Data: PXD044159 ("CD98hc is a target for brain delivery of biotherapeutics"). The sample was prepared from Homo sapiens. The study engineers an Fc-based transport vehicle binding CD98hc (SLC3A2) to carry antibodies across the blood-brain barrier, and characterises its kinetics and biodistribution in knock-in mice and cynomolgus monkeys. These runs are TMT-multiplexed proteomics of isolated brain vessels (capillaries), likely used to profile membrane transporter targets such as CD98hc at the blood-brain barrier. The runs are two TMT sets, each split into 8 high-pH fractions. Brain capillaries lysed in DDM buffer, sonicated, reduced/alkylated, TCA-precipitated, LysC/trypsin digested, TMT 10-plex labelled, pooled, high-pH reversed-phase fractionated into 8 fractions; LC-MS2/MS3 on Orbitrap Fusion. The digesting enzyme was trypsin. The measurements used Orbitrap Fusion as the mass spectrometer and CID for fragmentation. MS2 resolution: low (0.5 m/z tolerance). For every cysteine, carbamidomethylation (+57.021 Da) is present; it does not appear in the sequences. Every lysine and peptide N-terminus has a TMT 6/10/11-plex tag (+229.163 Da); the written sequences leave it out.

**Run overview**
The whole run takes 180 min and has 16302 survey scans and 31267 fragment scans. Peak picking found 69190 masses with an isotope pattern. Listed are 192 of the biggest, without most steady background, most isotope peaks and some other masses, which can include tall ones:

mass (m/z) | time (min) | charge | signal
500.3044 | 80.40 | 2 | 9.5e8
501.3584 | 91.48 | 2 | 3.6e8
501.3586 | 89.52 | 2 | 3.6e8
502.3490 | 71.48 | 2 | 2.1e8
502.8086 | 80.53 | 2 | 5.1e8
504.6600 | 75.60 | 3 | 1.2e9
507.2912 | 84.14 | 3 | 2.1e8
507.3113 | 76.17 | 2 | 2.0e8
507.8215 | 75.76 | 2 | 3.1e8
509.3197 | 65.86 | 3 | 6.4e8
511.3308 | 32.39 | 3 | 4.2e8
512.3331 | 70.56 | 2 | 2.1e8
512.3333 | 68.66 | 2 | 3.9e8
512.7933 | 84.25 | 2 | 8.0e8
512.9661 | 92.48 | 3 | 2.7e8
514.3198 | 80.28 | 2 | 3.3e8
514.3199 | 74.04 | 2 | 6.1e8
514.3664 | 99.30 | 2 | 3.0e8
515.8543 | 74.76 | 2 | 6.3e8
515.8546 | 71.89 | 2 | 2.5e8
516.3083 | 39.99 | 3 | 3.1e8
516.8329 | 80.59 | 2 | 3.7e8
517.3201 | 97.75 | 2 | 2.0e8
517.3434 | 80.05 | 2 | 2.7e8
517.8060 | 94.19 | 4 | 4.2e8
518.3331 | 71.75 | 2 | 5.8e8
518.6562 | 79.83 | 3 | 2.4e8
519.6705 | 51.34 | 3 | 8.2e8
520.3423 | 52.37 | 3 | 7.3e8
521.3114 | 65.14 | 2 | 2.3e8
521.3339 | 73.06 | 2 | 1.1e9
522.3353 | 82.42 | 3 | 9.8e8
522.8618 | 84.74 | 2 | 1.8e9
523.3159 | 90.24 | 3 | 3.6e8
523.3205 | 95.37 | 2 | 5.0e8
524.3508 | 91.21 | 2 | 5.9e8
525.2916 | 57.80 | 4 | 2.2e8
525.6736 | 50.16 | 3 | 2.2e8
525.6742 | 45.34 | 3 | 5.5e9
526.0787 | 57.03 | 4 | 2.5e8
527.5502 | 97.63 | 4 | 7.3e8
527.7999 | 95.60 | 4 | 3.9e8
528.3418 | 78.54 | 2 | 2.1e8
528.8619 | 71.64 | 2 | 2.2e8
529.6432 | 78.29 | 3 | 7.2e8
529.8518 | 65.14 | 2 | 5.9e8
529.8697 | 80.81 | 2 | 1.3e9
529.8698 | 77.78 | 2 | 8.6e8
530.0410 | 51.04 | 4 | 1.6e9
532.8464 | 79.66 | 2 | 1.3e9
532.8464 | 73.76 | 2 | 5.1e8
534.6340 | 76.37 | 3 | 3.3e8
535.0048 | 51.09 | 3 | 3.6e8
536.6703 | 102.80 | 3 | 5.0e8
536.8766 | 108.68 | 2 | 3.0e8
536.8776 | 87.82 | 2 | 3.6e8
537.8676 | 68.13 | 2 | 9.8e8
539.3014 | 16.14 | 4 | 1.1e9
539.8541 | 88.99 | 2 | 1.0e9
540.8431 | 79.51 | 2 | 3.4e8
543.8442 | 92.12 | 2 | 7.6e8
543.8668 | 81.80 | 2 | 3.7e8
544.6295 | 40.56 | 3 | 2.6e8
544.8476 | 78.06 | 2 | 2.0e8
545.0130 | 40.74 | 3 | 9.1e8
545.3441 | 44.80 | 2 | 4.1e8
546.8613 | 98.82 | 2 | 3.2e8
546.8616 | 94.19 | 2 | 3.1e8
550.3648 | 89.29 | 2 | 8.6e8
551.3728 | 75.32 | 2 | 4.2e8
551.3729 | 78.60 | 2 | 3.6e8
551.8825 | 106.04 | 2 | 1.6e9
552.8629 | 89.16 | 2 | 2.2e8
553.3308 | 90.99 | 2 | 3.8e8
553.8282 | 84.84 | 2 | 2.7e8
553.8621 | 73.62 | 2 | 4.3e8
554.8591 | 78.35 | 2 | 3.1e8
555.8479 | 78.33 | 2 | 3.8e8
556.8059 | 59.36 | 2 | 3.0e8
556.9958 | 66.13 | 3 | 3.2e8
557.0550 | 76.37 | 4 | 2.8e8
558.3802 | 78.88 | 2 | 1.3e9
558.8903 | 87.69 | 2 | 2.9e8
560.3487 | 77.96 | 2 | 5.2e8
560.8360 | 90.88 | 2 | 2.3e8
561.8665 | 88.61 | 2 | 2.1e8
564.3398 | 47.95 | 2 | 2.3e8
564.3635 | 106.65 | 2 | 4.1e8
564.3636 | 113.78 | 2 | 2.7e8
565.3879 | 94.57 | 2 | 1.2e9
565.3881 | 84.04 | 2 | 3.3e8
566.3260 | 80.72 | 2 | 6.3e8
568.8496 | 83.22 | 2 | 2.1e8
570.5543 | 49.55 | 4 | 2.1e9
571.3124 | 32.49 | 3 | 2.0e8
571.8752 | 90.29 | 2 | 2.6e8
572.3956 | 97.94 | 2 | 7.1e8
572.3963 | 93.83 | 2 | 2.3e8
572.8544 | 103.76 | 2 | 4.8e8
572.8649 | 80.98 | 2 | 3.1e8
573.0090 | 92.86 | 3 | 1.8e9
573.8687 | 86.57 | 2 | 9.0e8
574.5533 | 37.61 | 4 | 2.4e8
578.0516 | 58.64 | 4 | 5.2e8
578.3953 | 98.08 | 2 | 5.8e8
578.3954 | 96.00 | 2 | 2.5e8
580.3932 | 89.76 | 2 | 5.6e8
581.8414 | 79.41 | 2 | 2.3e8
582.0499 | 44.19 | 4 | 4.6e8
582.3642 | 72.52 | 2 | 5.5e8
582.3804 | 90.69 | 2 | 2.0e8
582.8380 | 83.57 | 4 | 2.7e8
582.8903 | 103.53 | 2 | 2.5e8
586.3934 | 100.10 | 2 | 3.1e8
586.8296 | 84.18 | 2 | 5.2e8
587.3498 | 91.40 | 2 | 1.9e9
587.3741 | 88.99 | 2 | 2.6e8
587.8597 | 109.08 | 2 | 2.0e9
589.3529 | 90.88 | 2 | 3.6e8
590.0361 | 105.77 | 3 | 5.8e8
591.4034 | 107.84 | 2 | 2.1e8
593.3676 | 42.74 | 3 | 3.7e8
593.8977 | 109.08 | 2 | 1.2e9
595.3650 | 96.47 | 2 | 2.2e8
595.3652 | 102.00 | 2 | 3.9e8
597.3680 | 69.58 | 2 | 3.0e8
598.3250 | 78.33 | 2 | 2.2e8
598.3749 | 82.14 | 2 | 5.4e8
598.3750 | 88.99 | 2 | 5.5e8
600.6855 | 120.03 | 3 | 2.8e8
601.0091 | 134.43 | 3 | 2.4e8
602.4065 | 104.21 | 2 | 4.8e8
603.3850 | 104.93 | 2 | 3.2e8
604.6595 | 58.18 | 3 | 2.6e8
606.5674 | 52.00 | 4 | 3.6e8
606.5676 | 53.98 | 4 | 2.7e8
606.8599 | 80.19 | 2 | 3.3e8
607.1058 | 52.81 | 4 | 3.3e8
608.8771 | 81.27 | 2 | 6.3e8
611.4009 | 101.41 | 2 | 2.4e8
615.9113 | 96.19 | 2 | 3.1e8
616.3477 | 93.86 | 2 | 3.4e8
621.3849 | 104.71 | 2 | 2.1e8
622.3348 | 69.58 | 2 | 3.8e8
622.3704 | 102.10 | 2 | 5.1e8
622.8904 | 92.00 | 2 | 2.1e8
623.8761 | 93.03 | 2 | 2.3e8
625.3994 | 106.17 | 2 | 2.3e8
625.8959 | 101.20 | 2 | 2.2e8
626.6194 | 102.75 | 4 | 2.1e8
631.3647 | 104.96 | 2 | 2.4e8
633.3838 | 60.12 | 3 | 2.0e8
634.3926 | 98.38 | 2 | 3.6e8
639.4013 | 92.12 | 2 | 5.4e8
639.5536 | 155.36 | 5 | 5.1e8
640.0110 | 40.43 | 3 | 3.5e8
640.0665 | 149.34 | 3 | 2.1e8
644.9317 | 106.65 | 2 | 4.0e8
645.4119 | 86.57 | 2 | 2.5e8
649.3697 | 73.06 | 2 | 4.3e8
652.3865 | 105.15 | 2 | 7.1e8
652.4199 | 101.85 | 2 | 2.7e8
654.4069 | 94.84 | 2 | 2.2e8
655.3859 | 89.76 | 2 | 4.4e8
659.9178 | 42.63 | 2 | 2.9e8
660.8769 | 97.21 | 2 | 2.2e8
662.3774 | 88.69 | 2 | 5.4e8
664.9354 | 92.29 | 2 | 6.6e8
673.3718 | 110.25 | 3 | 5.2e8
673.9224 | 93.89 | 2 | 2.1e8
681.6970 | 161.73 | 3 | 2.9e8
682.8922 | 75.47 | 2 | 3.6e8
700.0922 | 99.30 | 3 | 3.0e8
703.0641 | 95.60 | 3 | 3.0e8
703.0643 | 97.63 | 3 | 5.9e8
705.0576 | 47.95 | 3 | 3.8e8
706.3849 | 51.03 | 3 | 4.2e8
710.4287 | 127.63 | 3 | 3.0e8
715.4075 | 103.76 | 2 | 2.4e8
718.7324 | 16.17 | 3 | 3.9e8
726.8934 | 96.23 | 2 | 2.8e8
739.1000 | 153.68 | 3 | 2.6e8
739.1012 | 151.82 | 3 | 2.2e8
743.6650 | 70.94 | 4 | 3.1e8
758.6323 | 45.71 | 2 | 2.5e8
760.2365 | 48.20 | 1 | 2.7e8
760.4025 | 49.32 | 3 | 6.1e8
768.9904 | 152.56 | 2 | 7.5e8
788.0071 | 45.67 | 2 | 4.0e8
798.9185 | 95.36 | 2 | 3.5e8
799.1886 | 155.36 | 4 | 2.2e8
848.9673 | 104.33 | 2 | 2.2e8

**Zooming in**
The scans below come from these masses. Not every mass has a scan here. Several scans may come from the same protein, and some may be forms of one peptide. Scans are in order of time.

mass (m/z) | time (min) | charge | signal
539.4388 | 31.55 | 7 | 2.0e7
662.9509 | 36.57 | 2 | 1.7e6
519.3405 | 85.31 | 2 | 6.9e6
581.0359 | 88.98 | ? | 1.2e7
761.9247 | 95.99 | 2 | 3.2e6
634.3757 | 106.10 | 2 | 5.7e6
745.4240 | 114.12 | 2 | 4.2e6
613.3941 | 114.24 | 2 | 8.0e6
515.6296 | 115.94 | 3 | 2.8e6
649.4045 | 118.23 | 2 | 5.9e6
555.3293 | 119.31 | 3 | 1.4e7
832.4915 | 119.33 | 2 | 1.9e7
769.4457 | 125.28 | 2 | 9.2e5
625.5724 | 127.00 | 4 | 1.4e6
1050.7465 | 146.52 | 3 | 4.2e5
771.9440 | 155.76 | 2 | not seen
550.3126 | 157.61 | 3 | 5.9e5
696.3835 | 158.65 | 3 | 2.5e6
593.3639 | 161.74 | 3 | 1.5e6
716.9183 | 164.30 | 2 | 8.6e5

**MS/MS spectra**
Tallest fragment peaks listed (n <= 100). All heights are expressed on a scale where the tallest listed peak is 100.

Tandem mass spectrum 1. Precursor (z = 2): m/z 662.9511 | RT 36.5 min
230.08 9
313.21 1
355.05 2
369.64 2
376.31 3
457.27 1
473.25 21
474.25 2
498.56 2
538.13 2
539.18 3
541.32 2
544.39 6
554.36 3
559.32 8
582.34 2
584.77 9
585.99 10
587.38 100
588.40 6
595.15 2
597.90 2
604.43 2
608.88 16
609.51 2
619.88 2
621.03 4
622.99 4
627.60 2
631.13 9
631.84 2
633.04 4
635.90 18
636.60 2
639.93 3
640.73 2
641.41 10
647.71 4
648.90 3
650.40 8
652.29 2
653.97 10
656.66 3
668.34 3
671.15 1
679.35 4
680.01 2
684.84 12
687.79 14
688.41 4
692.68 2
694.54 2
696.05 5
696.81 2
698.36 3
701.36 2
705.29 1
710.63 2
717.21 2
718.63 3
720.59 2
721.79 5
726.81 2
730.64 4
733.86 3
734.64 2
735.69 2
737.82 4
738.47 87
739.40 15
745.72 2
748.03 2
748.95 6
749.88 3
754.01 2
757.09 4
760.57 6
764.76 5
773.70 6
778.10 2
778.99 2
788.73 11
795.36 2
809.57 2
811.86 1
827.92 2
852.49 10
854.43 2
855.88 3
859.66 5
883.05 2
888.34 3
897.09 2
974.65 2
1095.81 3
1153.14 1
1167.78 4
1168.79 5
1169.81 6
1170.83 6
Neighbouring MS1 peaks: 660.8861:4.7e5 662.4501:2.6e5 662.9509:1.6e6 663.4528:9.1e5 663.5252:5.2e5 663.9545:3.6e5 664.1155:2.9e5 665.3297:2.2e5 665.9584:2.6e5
Sequences that fit:
#1 VPLVTIPK | 0.55
Matched peaks:
- y1, 376.31
- y2, 473.25
- y2 13C, 474.25
- prec-H2O(2+), 653.97
- b6, 852.49

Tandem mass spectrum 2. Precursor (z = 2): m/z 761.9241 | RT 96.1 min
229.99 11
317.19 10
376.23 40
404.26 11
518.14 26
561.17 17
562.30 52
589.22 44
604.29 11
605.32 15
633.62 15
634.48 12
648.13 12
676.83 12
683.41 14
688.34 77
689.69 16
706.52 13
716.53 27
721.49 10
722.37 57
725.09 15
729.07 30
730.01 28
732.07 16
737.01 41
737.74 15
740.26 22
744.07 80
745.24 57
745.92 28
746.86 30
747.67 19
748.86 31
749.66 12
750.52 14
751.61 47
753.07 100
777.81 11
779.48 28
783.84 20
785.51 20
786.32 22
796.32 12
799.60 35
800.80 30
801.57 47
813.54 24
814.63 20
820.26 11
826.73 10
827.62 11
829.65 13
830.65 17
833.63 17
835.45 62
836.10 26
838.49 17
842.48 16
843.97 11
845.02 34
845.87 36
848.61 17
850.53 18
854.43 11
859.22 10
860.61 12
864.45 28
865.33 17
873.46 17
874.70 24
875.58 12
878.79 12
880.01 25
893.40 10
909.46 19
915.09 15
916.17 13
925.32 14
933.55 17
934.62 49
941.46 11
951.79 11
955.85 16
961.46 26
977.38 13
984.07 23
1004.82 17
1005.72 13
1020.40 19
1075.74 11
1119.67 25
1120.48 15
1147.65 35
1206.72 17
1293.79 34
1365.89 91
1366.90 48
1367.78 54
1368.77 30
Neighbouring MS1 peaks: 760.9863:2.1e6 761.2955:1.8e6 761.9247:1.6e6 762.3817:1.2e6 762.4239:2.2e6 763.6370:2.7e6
Sequences that fit:
#1 SSNAVLCWK | 0.99
Matched peaks:
- b1, 317.19
- y1 or a2, 376.23
- b2, 404.26
- b3, 518.14
- y2, 562.30
- b4, 589.22
- b5, 688.34
- y3, 722.37
- prec-H2O(2+), 753.07
- b6, 801.57
- y4, 835.45
- y5, 934.62
- b7, 961.46
- y7, 1119.67
- y7 13C, 1120.48
- b8, 1147.65
- y8, 1206.72

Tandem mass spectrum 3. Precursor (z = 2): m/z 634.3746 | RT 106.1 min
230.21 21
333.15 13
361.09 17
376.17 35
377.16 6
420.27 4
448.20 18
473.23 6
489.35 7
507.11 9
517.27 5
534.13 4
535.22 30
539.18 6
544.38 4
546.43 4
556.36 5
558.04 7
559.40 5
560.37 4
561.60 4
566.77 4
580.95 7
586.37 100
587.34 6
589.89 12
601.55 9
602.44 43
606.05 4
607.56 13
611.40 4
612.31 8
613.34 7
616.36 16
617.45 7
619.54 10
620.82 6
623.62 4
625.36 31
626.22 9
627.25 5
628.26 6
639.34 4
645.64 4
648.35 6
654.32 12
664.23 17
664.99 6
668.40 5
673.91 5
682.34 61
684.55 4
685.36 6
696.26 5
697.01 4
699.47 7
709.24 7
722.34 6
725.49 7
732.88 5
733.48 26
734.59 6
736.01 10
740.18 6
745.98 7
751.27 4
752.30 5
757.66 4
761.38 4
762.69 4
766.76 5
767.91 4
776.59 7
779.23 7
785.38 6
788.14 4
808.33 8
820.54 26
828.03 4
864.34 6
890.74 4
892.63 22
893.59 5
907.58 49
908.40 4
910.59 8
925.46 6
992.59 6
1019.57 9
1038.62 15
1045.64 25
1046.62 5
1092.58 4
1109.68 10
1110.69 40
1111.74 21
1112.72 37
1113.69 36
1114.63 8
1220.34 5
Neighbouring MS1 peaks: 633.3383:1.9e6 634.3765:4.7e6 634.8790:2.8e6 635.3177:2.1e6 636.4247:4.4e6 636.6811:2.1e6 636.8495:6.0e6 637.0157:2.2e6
Sequences that fit:
#1 MSSFPLK | 0.99
Matched peaks:
- a1, 333.15
- b1, 361.09
- y1, 376.17
- y1 13C, 377.16
- a2, 420.27
- b2, 448.20
- y2, 489.35
- a3, 507.11
- b3-H2O, 517.27
- b3, 535.22
- y3, 586.37
- y3 13C, 587.34
- prec-H2O(2+), 625.36
- a4, 654.32
- b4-H2O, 664.23
- b4, 682.34
- y4, 733.48
- y4 13C, 734.59
- b5-H2O, 761.38
- y5, 820.54
- y6, 907.58
- y6 13C, 908.40

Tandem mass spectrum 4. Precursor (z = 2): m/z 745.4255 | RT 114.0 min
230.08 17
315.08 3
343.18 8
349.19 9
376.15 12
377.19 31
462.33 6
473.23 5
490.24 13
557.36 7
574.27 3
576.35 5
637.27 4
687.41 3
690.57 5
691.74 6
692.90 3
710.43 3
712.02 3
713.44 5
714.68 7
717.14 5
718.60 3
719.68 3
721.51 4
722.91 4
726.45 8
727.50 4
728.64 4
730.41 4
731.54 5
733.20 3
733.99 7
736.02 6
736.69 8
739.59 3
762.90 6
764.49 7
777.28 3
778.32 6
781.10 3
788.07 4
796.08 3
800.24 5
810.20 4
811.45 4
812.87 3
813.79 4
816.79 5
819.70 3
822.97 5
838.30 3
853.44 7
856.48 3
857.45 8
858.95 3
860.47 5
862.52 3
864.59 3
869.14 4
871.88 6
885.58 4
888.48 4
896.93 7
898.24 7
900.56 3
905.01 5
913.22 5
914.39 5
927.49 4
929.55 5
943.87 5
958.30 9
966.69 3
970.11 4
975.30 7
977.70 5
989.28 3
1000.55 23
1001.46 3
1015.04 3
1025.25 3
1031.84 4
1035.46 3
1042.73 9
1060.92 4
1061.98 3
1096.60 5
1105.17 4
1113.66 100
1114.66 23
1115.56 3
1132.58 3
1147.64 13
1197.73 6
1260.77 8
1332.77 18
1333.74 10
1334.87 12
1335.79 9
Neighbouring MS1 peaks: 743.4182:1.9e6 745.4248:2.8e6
Sequences that fit:
#1 FPYYNSLK | 0.98
Matched peaks:
- a1, 349.19
- y1, 376.15
- b1, 377.19
- y3, 576.35
- b3, 637.27
- y4, 690.57
- y5, 853.44
- y7, 1113.66

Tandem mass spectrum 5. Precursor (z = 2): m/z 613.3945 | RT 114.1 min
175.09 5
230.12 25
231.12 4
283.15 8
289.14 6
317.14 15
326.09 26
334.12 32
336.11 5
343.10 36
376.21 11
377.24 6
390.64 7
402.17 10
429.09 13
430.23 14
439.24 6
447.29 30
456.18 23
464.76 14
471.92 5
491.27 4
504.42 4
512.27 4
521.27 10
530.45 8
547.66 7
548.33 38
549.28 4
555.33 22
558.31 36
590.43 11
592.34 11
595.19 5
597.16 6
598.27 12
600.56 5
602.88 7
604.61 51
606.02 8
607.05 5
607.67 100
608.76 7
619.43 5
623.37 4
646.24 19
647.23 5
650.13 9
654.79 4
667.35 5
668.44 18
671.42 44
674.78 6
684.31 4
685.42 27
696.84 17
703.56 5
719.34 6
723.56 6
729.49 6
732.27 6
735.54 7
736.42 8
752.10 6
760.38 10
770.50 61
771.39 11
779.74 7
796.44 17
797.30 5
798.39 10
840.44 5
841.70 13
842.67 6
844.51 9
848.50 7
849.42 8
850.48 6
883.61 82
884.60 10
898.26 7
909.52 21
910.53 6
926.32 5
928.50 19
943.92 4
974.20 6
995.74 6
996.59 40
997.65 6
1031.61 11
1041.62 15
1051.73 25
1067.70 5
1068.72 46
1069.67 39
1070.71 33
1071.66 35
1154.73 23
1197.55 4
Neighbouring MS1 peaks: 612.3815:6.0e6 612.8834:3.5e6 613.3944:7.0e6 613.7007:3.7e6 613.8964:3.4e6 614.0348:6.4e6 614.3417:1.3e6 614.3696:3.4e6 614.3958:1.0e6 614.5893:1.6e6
Sequences that fit:
#1 SLQIVLPAR | 0.99
Matched peaks:
- y1, 175.09
- a1, 289.14
- b1, 317.14
- y3, 343.10
- a2, 402.17
- b2, 430.23
- y4-NH3, 439.24
- y4, 456.18
- a3, 530.45
- y5, 555.33
- b3, 558.31
- prec-H2O(2+), 604.61
- y6, 668.44
- b4, 671.42
- b5, 770.50
- b5 13C, 771.39
- y7, 796.44
- y7 13C, 797.30
- b6, 883.61
- b6 13C, 884.60
- y8, 909.52
- y8 13C, 910.53
- b8, 1051.73

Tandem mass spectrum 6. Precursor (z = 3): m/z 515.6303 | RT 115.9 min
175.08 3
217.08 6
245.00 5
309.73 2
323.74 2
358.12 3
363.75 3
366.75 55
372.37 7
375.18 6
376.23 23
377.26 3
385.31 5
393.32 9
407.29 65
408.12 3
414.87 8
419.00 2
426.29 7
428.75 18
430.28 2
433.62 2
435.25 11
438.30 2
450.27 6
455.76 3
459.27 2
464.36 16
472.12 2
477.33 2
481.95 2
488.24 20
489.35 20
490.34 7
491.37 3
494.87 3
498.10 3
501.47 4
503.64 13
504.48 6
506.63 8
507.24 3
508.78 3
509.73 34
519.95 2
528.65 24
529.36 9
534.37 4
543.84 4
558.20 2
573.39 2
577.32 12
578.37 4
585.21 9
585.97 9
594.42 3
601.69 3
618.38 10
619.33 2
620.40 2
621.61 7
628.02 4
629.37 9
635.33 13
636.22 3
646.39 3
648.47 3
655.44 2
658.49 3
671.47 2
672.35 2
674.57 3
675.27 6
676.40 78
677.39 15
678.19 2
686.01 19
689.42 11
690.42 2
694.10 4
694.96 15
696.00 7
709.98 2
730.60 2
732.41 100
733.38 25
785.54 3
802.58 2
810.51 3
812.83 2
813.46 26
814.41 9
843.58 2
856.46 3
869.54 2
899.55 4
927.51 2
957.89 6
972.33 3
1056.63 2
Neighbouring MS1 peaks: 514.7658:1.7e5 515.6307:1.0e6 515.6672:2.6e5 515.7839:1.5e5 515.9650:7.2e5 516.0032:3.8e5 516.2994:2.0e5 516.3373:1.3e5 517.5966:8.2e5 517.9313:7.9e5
Sequences that fit:
#1 SLFVHPFLAER | 0.99
Matched peaks:
- y1, 175.08
- y6(2+), 366.75
- y3, 375.18
- b5(2+), 407.29
- b2, 430.28
- y7(2+), 435.25
- b6(2+), 455.76
- y4, 488.24
- prec-H2O(3+), 509.73
- b7(2+), 529.36
- b3, 577.32
- b3 13C, 578.37
- y5, 635.33
- y5 13C, 636.22
- b4, 676.40
- b4 13C, 677.39
- b10(2+), 686.01
- y6, 732.41
- y6 13C, 733.38
- b5, 813.46
- b5 13C, 814.41
- y7, 869.54

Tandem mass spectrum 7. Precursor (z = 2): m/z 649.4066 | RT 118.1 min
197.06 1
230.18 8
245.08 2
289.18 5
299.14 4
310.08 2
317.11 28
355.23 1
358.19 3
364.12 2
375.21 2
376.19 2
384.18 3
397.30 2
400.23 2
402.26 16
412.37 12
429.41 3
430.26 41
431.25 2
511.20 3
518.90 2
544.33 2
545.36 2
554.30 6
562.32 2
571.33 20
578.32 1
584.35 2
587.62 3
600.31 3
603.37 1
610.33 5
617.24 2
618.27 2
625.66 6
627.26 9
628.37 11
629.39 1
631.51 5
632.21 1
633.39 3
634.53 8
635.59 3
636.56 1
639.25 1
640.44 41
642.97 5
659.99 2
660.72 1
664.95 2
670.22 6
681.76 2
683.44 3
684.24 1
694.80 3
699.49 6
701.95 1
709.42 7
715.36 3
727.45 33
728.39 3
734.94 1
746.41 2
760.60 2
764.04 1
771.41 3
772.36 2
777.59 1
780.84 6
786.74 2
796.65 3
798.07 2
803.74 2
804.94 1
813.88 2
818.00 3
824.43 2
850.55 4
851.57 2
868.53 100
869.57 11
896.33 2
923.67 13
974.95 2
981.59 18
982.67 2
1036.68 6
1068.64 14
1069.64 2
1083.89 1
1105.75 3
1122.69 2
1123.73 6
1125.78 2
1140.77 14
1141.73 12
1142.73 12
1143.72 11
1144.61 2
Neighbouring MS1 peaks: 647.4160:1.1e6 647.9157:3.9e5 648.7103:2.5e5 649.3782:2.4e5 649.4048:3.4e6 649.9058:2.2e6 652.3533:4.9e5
Sequences that fit:
#1 SLPTVPVLSR | 0.99
Matched peaks:
- a1, 289.18
- b1, 317.11
- y3-NH3, 358.19
- a2, 402.26
- b2-H2O, 412.37
- b2, 430.26
- b2 13C, 431.25
- y5-NH3, 554.30
- y5, 571.33
- a4, 600.31
- b4-H2O, 610.33
- b4, 628.37
- b4 13C, 629.39
- prec-H2O(2+), 640.44
- a5, 699.49
- b5-H2O, 709.42
- b5, 727.45
- b5 13C, 728.39
- y7, 771.41
- y8-H2O, 850.55
- y8, 868.53
- y8 13C, 869.57
- b7, 923.67
- y9, 981.59
- y9 13C, 982.67
- b8, 1036.68
- b9-H2O, 1105.75
- b9, 1123.73

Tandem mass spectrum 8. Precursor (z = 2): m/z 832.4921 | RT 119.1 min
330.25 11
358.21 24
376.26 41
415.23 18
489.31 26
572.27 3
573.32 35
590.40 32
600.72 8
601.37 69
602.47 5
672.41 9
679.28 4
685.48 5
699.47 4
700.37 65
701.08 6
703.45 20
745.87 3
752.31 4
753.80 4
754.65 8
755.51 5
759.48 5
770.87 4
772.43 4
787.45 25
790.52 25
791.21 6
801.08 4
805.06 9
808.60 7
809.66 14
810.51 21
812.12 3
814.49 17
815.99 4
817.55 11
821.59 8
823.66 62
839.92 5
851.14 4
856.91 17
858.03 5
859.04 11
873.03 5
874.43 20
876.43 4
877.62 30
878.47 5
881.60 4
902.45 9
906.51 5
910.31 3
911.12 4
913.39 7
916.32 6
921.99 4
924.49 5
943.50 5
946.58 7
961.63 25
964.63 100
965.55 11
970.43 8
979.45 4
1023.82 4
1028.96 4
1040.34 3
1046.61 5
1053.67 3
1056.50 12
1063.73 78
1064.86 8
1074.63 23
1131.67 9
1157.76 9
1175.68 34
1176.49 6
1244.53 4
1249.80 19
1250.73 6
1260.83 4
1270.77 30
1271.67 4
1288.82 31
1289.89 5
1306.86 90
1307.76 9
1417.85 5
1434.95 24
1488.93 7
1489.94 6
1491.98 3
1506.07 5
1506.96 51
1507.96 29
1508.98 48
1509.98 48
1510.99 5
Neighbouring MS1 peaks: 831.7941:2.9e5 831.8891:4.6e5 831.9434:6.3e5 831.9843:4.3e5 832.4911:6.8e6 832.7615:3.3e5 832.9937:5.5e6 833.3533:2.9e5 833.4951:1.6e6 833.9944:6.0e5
Sequences that fit:
#1 QGWVSSSLTLK | 0.99
Matched peaks:
- a1, 330.25
- b1, 358.21
- y1, 376.26
- b2, 415.23
- y2, 489.31
- a3, 573.32
- y3, 590.40
- b3, 601.37
- b3 13C, 602.47
- a4, 672.41
- y4-H2O, 685.48
- b4, 700.37
- y4, 703.45
- a5, 759.48
- b5, 787.45
- y5, 790.52
- prec-H2O(2+), 823.66
- b6, 874.43
- y6, 877.62
- y6 13C, 878.47
- b7-H2O, 943.50
- y7-H2O, 946.58
- b7, 961.63
- y7, 964.63
- y7 13C, 965.55
- y8, 1063.73
- y8 13C, 1064.86
- b8, 1074.63
- b9, 1175.68
- b9 13C, 1176.49
- y9, 1249.80
- y9 13C, 1250.73
- b10-H2O, 1270.77
- b10, 1288.82
- b10 13C, 1289.89
- y10, 1306.86
- y10 13C, 1307.76

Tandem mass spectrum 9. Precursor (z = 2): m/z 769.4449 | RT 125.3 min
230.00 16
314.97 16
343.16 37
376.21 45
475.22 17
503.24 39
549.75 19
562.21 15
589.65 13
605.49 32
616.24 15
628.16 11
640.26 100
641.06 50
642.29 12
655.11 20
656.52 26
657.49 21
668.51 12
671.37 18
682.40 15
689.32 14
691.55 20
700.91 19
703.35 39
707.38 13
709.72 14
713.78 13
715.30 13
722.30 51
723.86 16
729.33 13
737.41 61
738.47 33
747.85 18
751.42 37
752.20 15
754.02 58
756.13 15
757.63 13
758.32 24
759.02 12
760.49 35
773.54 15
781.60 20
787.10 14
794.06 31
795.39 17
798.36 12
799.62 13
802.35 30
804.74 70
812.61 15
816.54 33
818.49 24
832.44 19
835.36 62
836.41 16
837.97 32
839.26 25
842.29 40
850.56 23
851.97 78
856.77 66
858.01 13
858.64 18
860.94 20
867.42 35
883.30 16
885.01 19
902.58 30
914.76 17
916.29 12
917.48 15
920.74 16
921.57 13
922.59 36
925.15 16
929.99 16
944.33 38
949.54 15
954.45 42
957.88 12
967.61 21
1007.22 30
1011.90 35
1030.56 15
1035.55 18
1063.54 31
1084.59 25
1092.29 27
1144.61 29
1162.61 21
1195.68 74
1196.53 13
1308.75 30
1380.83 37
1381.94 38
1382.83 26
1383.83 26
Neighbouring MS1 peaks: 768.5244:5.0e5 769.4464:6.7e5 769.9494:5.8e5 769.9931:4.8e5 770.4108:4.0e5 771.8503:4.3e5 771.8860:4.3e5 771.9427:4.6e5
Sequences that fit:
#1 LCLSICSVK | 0.99
Matched peaks:
- b1, 343.16
- y1, 376.21
- y2 or a2, 475.22
- b2, 503.24
- y3, 562.21
- b3, 616.24
- b4, 703.35
- y4, 722.30
- prec-H2O(2+), 760.49
- b5-H2O, 798.36
- b5, 816.54
- y5, 835.36
- y5 13C, 836.41
- y6, 922.59
- y7, 1035.55
- b7, 1063.54
- b8-H2O, 1144.61
- b8, 1162.61
- y8, 1195.68
- y8 13C, 1196.53

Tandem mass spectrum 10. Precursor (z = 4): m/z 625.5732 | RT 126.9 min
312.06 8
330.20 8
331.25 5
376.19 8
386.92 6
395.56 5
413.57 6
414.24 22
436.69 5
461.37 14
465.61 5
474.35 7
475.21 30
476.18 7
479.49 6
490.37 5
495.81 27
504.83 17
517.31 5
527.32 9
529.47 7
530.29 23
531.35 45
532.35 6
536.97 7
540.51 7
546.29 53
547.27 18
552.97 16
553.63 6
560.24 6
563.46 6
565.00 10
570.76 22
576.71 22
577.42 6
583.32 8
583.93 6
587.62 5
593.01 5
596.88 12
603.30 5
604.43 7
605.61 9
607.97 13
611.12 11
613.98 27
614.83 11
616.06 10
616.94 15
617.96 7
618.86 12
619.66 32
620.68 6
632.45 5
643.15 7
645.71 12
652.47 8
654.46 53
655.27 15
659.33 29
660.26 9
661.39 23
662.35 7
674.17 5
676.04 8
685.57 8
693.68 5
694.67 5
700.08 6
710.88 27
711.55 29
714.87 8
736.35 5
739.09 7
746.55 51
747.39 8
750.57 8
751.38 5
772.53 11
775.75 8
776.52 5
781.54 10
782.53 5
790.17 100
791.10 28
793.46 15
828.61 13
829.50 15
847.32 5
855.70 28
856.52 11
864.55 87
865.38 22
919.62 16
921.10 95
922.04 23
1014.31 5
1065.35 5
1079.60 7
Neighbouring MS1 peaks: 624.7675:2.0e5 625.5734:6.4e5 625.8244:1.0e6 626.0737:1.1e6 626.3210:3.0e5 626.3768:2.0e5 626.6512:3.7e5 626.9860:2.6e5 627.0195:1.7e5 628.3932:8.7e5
Sequences that fit:
#1 AASAMEMSAIAAHNAALLAYHR | 0.99
Matched peaks:
- y2, 312.06
- y5(2+), 330.20
- y3, 475.21
- y3 13C, 476.18
- b4, 530.29
- y4, 546.29
- y4 13C, 547.27
- y10(2+), 583.32
- y11(2+), 618.86
- y12(2+), 654.46
- y5, 659.33
- y5 13C, 660.26
- b5, 661.39
- b5 13C, 662.35
- y13(2+), 710.88
- b13(2+), 736.35
- y14(2+), 746.55
- y6, 772.53
- y15(2+), 790.17
- b14(2+), 793.46
- y16(2+) or b16-H2O(2+), 855.70
- b16(2+), 864.55
- b17(2+), 921.10
- b9, 1079.60

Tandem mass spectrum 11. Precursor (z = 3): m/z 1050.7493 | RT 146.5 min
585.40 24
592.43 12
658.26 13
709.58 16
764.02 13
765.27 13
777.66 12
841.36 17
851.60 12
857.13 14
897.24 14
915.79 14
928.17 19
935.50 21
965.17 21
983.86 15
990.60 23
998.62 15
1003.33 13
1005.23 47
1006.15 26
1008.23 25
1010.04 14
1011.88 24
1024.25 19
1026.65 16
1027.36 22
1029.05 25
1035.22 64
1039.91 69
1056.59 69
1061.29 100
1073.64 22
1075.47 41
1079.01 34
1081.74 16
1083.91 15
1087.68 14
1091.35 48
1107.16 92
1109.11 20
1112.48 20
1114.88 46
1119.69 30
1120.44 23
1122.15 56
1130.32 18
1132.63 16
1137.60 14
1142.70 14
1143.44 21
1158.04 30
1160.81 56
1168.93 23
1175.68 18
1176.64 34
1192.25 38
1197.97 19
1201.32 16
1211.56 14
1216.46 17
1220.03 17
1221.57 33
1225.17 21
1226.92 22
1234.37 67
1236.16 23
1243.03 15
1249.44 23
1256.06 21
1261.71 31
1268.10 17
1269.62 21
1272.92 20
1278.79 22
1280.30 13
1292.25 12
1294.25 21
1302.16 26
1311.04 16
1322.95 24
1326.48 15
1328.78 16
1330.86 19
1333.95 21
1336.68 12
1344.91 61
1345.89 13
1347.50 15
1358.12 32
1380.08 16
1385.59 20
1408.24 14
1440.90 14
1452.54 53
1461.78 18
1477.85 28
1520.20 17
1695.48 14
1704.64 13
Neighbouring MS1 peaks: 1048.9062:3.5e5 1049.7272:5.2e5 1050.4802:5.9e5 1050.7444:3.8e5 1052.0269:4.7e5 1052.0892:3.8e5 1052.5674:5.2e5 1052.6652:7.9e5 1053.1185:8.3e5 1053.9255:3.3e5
Sequences that fit: no reliable match

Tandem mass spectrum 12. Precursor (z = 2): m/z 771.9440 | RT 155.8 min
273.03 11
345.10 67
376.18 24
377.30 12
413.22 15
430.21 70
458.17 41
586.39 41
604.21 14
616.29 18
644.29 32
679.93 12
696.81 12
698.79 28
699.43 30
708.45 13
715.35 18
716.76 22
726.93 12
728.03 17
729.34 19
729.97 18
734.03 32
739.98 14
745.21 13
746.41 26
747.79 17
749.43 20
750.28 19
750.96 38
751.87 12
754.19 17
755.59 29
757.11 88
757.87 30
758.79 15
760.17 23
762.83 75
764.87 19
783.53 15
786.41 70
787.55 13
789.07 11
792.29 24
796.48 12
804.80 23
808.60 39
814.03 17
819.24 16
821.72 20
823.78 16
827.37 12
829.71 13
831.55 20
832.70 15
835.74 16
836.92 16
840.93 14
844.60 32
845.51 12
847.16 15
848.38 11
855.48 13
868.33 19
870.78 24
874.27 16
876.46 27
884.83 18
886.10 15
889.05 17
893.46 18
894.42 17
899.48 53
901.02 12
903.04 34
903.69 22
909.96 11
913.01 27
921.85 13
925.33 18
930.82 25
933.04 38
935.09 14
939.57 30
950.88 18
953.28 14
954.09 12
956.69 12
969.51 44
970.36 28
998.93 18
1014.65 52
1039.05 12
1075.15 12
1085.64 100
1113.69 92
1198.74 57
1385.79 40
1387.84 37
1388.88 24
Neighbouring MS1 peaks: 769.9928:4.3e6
Sequences that fit:
#1 DIWLSLGVPASR | 0.99
Matched peaks:
- b1, 345.10
- y4-NH3, 413.22
- y4 or a2, 430.21
- b2, 458.17
- y6, 586.39
- a3, 616.29
- b3, 644.29
- y7, 699.43
- prec-H2O(2+), 762.83
- y8, 786.41
- y8 13C, 787.55
- b5, 844.60
- b5 13C, 845.51
- y9, 899.48
- b6-H2O, 939.57
- b7, 1014.65
- y10, 1085.64
- b8, 1113.69
- y11, 1198.74

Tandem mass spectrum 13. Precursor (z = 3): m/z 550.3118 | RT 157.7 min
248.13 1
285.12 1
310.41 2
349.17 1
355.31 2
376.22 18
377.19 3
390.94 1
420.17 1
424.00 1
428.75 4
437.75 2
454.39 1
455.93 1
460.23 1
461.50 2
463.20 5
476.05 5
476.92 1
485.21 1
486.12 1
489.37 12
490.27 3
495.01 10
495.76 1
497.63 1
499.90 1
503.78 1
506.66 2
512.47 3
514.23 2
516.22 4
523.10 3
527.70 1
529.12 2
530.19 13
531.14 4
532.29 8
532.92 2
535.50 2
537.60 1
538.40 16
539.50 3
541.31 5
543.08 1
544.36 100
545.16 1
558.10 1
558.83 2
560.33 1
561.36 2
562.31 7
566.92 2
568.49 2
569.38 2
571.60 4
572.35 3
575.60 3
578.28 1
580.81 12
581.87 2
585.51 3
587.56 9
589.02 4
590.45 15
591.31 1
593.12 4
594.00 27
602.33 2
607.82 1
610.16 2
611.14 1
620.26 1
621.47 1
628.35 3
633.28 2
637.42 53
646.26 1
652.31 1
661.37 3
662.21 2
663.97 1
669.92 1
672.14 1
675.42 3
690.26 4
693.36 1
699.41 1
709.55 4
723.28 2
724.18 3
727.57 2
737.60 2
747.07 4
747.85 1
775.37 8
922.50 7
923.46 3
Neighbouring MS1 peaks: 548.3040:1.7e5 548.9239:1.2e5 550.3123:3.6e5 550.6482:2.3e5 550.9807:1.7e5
Sequences that fit:
#1 MDWIFHTIK | 0.99
Matched peaks:
- y1, 376.22
- y1 13C, 377.19
- y2, 489.37
- y2 13C, 490.27
- b6(2+), 530.19
- prec-H2O(3+), 544.36
- b7(2+), 580.81
- y7(2+), 587.56
- y3, 590.45
- y3 13C, 591.31
- b8(2+), 637.42
- y4, 727.57
- b4, 775.37
- b5, 922.50
- b5 13C, 923.46

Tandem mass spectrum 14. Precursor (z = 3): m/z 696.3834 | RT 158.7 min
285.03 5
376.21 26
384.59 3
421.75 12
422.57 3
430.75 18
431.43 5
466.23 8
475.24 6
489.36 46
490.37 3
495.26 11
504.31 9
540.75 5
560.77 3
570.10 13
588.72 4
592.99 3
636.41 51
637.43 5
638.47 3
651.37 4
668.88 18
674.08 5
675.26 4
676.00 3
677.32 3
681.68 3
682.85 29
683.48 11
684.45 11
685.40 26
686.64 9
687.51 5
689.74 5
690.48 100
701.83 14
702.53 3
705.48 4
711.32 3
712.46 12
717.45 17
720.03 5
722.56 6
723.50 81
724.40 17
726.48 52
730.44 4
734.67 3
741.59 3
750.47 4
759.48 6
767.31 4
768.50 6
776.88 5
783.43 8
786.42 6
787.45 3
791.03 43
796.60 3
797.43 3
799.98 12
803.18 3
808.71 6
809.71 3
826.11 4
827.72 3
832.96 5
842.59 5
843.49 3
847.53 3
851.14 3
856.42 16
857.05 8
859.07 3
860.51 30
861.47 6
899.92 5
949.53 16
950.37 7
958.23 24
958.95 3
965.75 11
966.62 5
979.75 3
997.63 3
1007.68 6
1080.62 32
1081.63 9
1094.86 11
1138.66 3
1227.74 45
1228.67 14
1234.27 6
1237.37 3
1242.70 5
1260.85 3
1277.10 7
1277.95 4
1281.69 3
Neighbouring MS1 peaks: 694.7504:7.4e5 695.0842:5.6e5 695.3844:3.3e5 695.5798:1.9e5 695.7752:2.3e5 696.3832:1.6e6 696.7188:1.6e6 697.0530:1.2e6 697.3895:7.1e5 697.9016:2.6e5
Sequences that fit:
#1 QVLDTYMFHSFLK | 0.99
Matched peaks:
- y1, 376.21
- y5(2+), 430.75
- b6-H2O(2+), 466.23
- b6(2+), 475.24
- y2, 489.36
- y2 13C, 490.37
- y6-H2O(2+), 495.26
- y6(2+), 504.31
- b7(2+), 540.75
- y7(2+), 570.10
- y3, 636.41
- y3 13C, 637.43
- y8(2+), 651.37
- b9(2+), 682.85
- b4, 685.40
- prec-H2O(3+), 690.48
- y9(2+), 701.83
- y4-H2O, 705.48
- b10-H2O(2+), 717.45
- y4, 723.50
- y4 13C, 724.40
- b10(2+), 726.48
- y10(2+), 759.48
- b5, 786.42
- b5 13C, 787.45
- b11-H2O(2+), 791.03
- b11(2+), 799.98
- b12(2+) or y12-H2O(2+), 856.42
- y5, 860.51
- y5 13C, 861.47
- b6, 949.53
- b6 13C, 950.37
- y6, 1007.68
- b7, 1080.62
- b7 13C, 1081.63
- y7, 1138.66
- b8, 1227.74
- b8 13C, 1228.67

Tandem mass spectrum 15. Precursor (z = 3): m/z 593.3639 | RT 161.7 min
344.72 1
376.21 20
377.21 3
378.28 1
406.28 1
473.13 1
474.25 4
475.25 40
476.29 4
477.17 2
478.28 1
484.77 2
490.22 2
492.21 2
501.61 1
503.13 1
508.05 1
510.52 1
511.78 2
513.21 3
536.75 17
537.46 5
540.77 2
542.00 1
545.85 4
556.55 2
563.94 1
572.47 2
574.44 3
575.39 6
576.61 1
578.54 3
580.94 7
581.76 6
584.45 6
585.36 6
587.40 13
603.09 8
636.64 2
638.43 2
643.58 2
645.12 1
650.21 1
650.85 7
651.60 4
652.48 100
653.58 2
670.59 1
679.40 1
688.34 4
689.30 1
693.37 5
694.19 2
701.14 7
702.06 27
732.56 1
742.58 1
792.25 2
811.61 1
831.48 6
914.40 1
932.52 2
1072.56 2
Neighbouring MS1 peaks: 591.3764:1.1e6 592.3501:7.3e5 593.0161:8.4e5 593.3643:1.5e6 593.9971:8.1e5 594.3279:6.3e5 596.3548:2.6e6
Sequences that fit:
#1 LLFEVTSANVVK | 0.99
Matched peaks:
- y1, 376.21
- y1 13C, 377.21
- y7(2+), 474.25
- y2, 475.25
- y2 13C, 476.29
- b8-H2O(2+), 536.75
- b8(2+), 545.85
- y3, 574.44
- a3, 575.39
- b3-H2O, 585.36
- prec-H2O(3+), 587.40
- b10(2+), 652.48
- y4, 688.34
- y4 13C, 689.30
- b11(2+), 702.06
- b5, 831.48
- b8-H2O, 1072.56

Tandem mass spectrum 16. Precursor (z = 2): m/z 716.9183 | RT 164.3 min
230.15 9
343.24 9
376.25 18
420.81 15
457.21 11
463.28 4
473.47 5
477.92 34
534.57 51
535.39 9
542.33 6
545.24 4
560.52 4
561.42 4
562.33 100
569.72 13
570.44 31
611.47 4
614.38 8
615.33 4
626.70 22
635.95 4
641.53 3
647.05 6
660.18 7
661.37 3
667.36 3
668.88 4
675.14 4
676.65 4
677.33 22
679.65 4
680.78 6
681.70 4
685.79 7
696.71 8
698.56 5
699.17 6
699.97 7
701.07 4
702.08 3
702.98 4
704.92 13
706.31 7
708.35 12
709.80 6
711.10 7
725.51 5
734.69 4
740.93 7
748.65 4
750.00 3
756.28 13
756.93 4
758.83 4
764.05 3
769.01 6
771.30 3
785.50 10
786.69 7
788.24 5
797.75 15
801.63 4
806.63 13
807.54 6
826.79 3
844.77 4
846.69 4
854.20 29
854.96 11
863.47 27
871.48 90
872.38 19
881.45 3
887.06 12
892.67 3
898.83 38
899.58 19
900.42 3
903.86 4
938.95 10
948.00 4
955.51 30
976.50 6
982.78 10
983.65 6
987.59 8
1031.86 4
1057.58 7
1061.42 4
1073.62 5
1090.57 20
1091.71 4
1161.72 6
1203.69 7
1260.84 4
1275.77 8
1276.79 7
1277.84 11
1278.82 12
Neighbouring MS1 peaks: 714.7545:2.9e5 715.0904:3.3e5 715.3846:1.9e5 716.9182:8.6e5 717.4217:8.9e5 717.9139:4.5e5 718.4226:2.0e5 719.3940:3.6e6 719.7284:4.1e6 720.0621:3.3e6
Sequences that fit:
#1 LNIWDWK | 0.99
Matched peaks:
- b1, 343.24
- y1, 376.25
- b2, 457.21
- a3, 542.33
- y2, 562.33
- b3, 570.44
- y3, 677.33
- y4, 863.47
- b5, 871.48
- b5 13C, 872.38
- y5, 976.50
- b6, 1057.58
- y6-NH3, 1073.62
- y6, 1090.57
- y6 13C, 1091.71

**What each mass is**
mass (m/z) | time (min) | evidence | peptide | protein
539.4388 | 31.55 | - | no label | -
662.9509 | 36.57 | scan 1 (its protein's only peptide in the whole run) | VPLVTIPK (uncertain) | CFAP70, if the peptide is right (rests on one peptide)
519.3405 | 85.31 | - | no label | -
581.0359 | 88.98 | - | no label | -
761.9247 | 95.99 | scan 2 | SSNAVLCWK | HIP1
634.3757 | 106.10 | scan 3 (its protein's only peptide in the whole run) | MSSFPLK | CRYBG3 (rests on one peptide)
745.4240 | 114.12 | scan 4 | FPYYNSLK | DENND3
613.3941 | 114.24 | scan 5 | SLQIVLPAR | DENND3
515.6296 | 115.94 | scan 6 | SLFVHPFLAER | UBE4A
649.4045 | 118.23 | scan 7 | SLPTVPVLSR | BCAM
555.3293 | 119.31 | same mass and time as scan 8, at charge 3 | QGWVSSSLTLK | BCAM
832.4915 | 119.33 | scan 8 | QGWVSSSLTLK | BCAM
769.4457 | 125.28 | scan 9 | LCLSICSVK | PIK3CA
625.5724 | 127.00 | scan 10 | AASAMEMSAIAAHNAALLAYHR | PCYOX1
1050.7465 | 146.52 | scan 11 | no label | -
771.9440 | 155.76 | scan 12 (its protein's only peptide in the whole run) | DIWLSLGVPASR | AARS2 (rests on one peptide)
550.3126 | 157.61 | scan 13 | MDWIFHTIK | PIK3CA
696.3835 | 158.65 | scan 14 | QVLDTYMFHSFLK | DENND3
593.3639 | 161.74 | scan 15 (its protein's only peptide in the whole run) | LLFEVTSANVVK | SNX21 (rests on one peptide)
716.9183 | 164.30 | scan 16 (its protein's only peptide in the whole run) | LNIWDWK | CDC40 (rests on one peptide)

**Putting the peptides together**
- Scans 4, 5 and 14: 3 peptides of DENN domain-containing protein 3 (DENND3, A2RUS2). These scans cover residues 116-123, 171-179 and 403-415 of its 1198 residues.
- Scans 7 and 8: 2 peptides of Basal cell adhesion molecule (BCAM, P50895). These scans cover residues 427-436 and 500-510 of its 628 residues.
- Scans 9 and 13: 2 peptides of Phosphatidylinositol 4,5-bisphosphate 3-kinase catalytic subunit alpha isoform (PIK3CA, P42336). These scans cover residues 402-410 and 1055-1063 of its 1068 residues.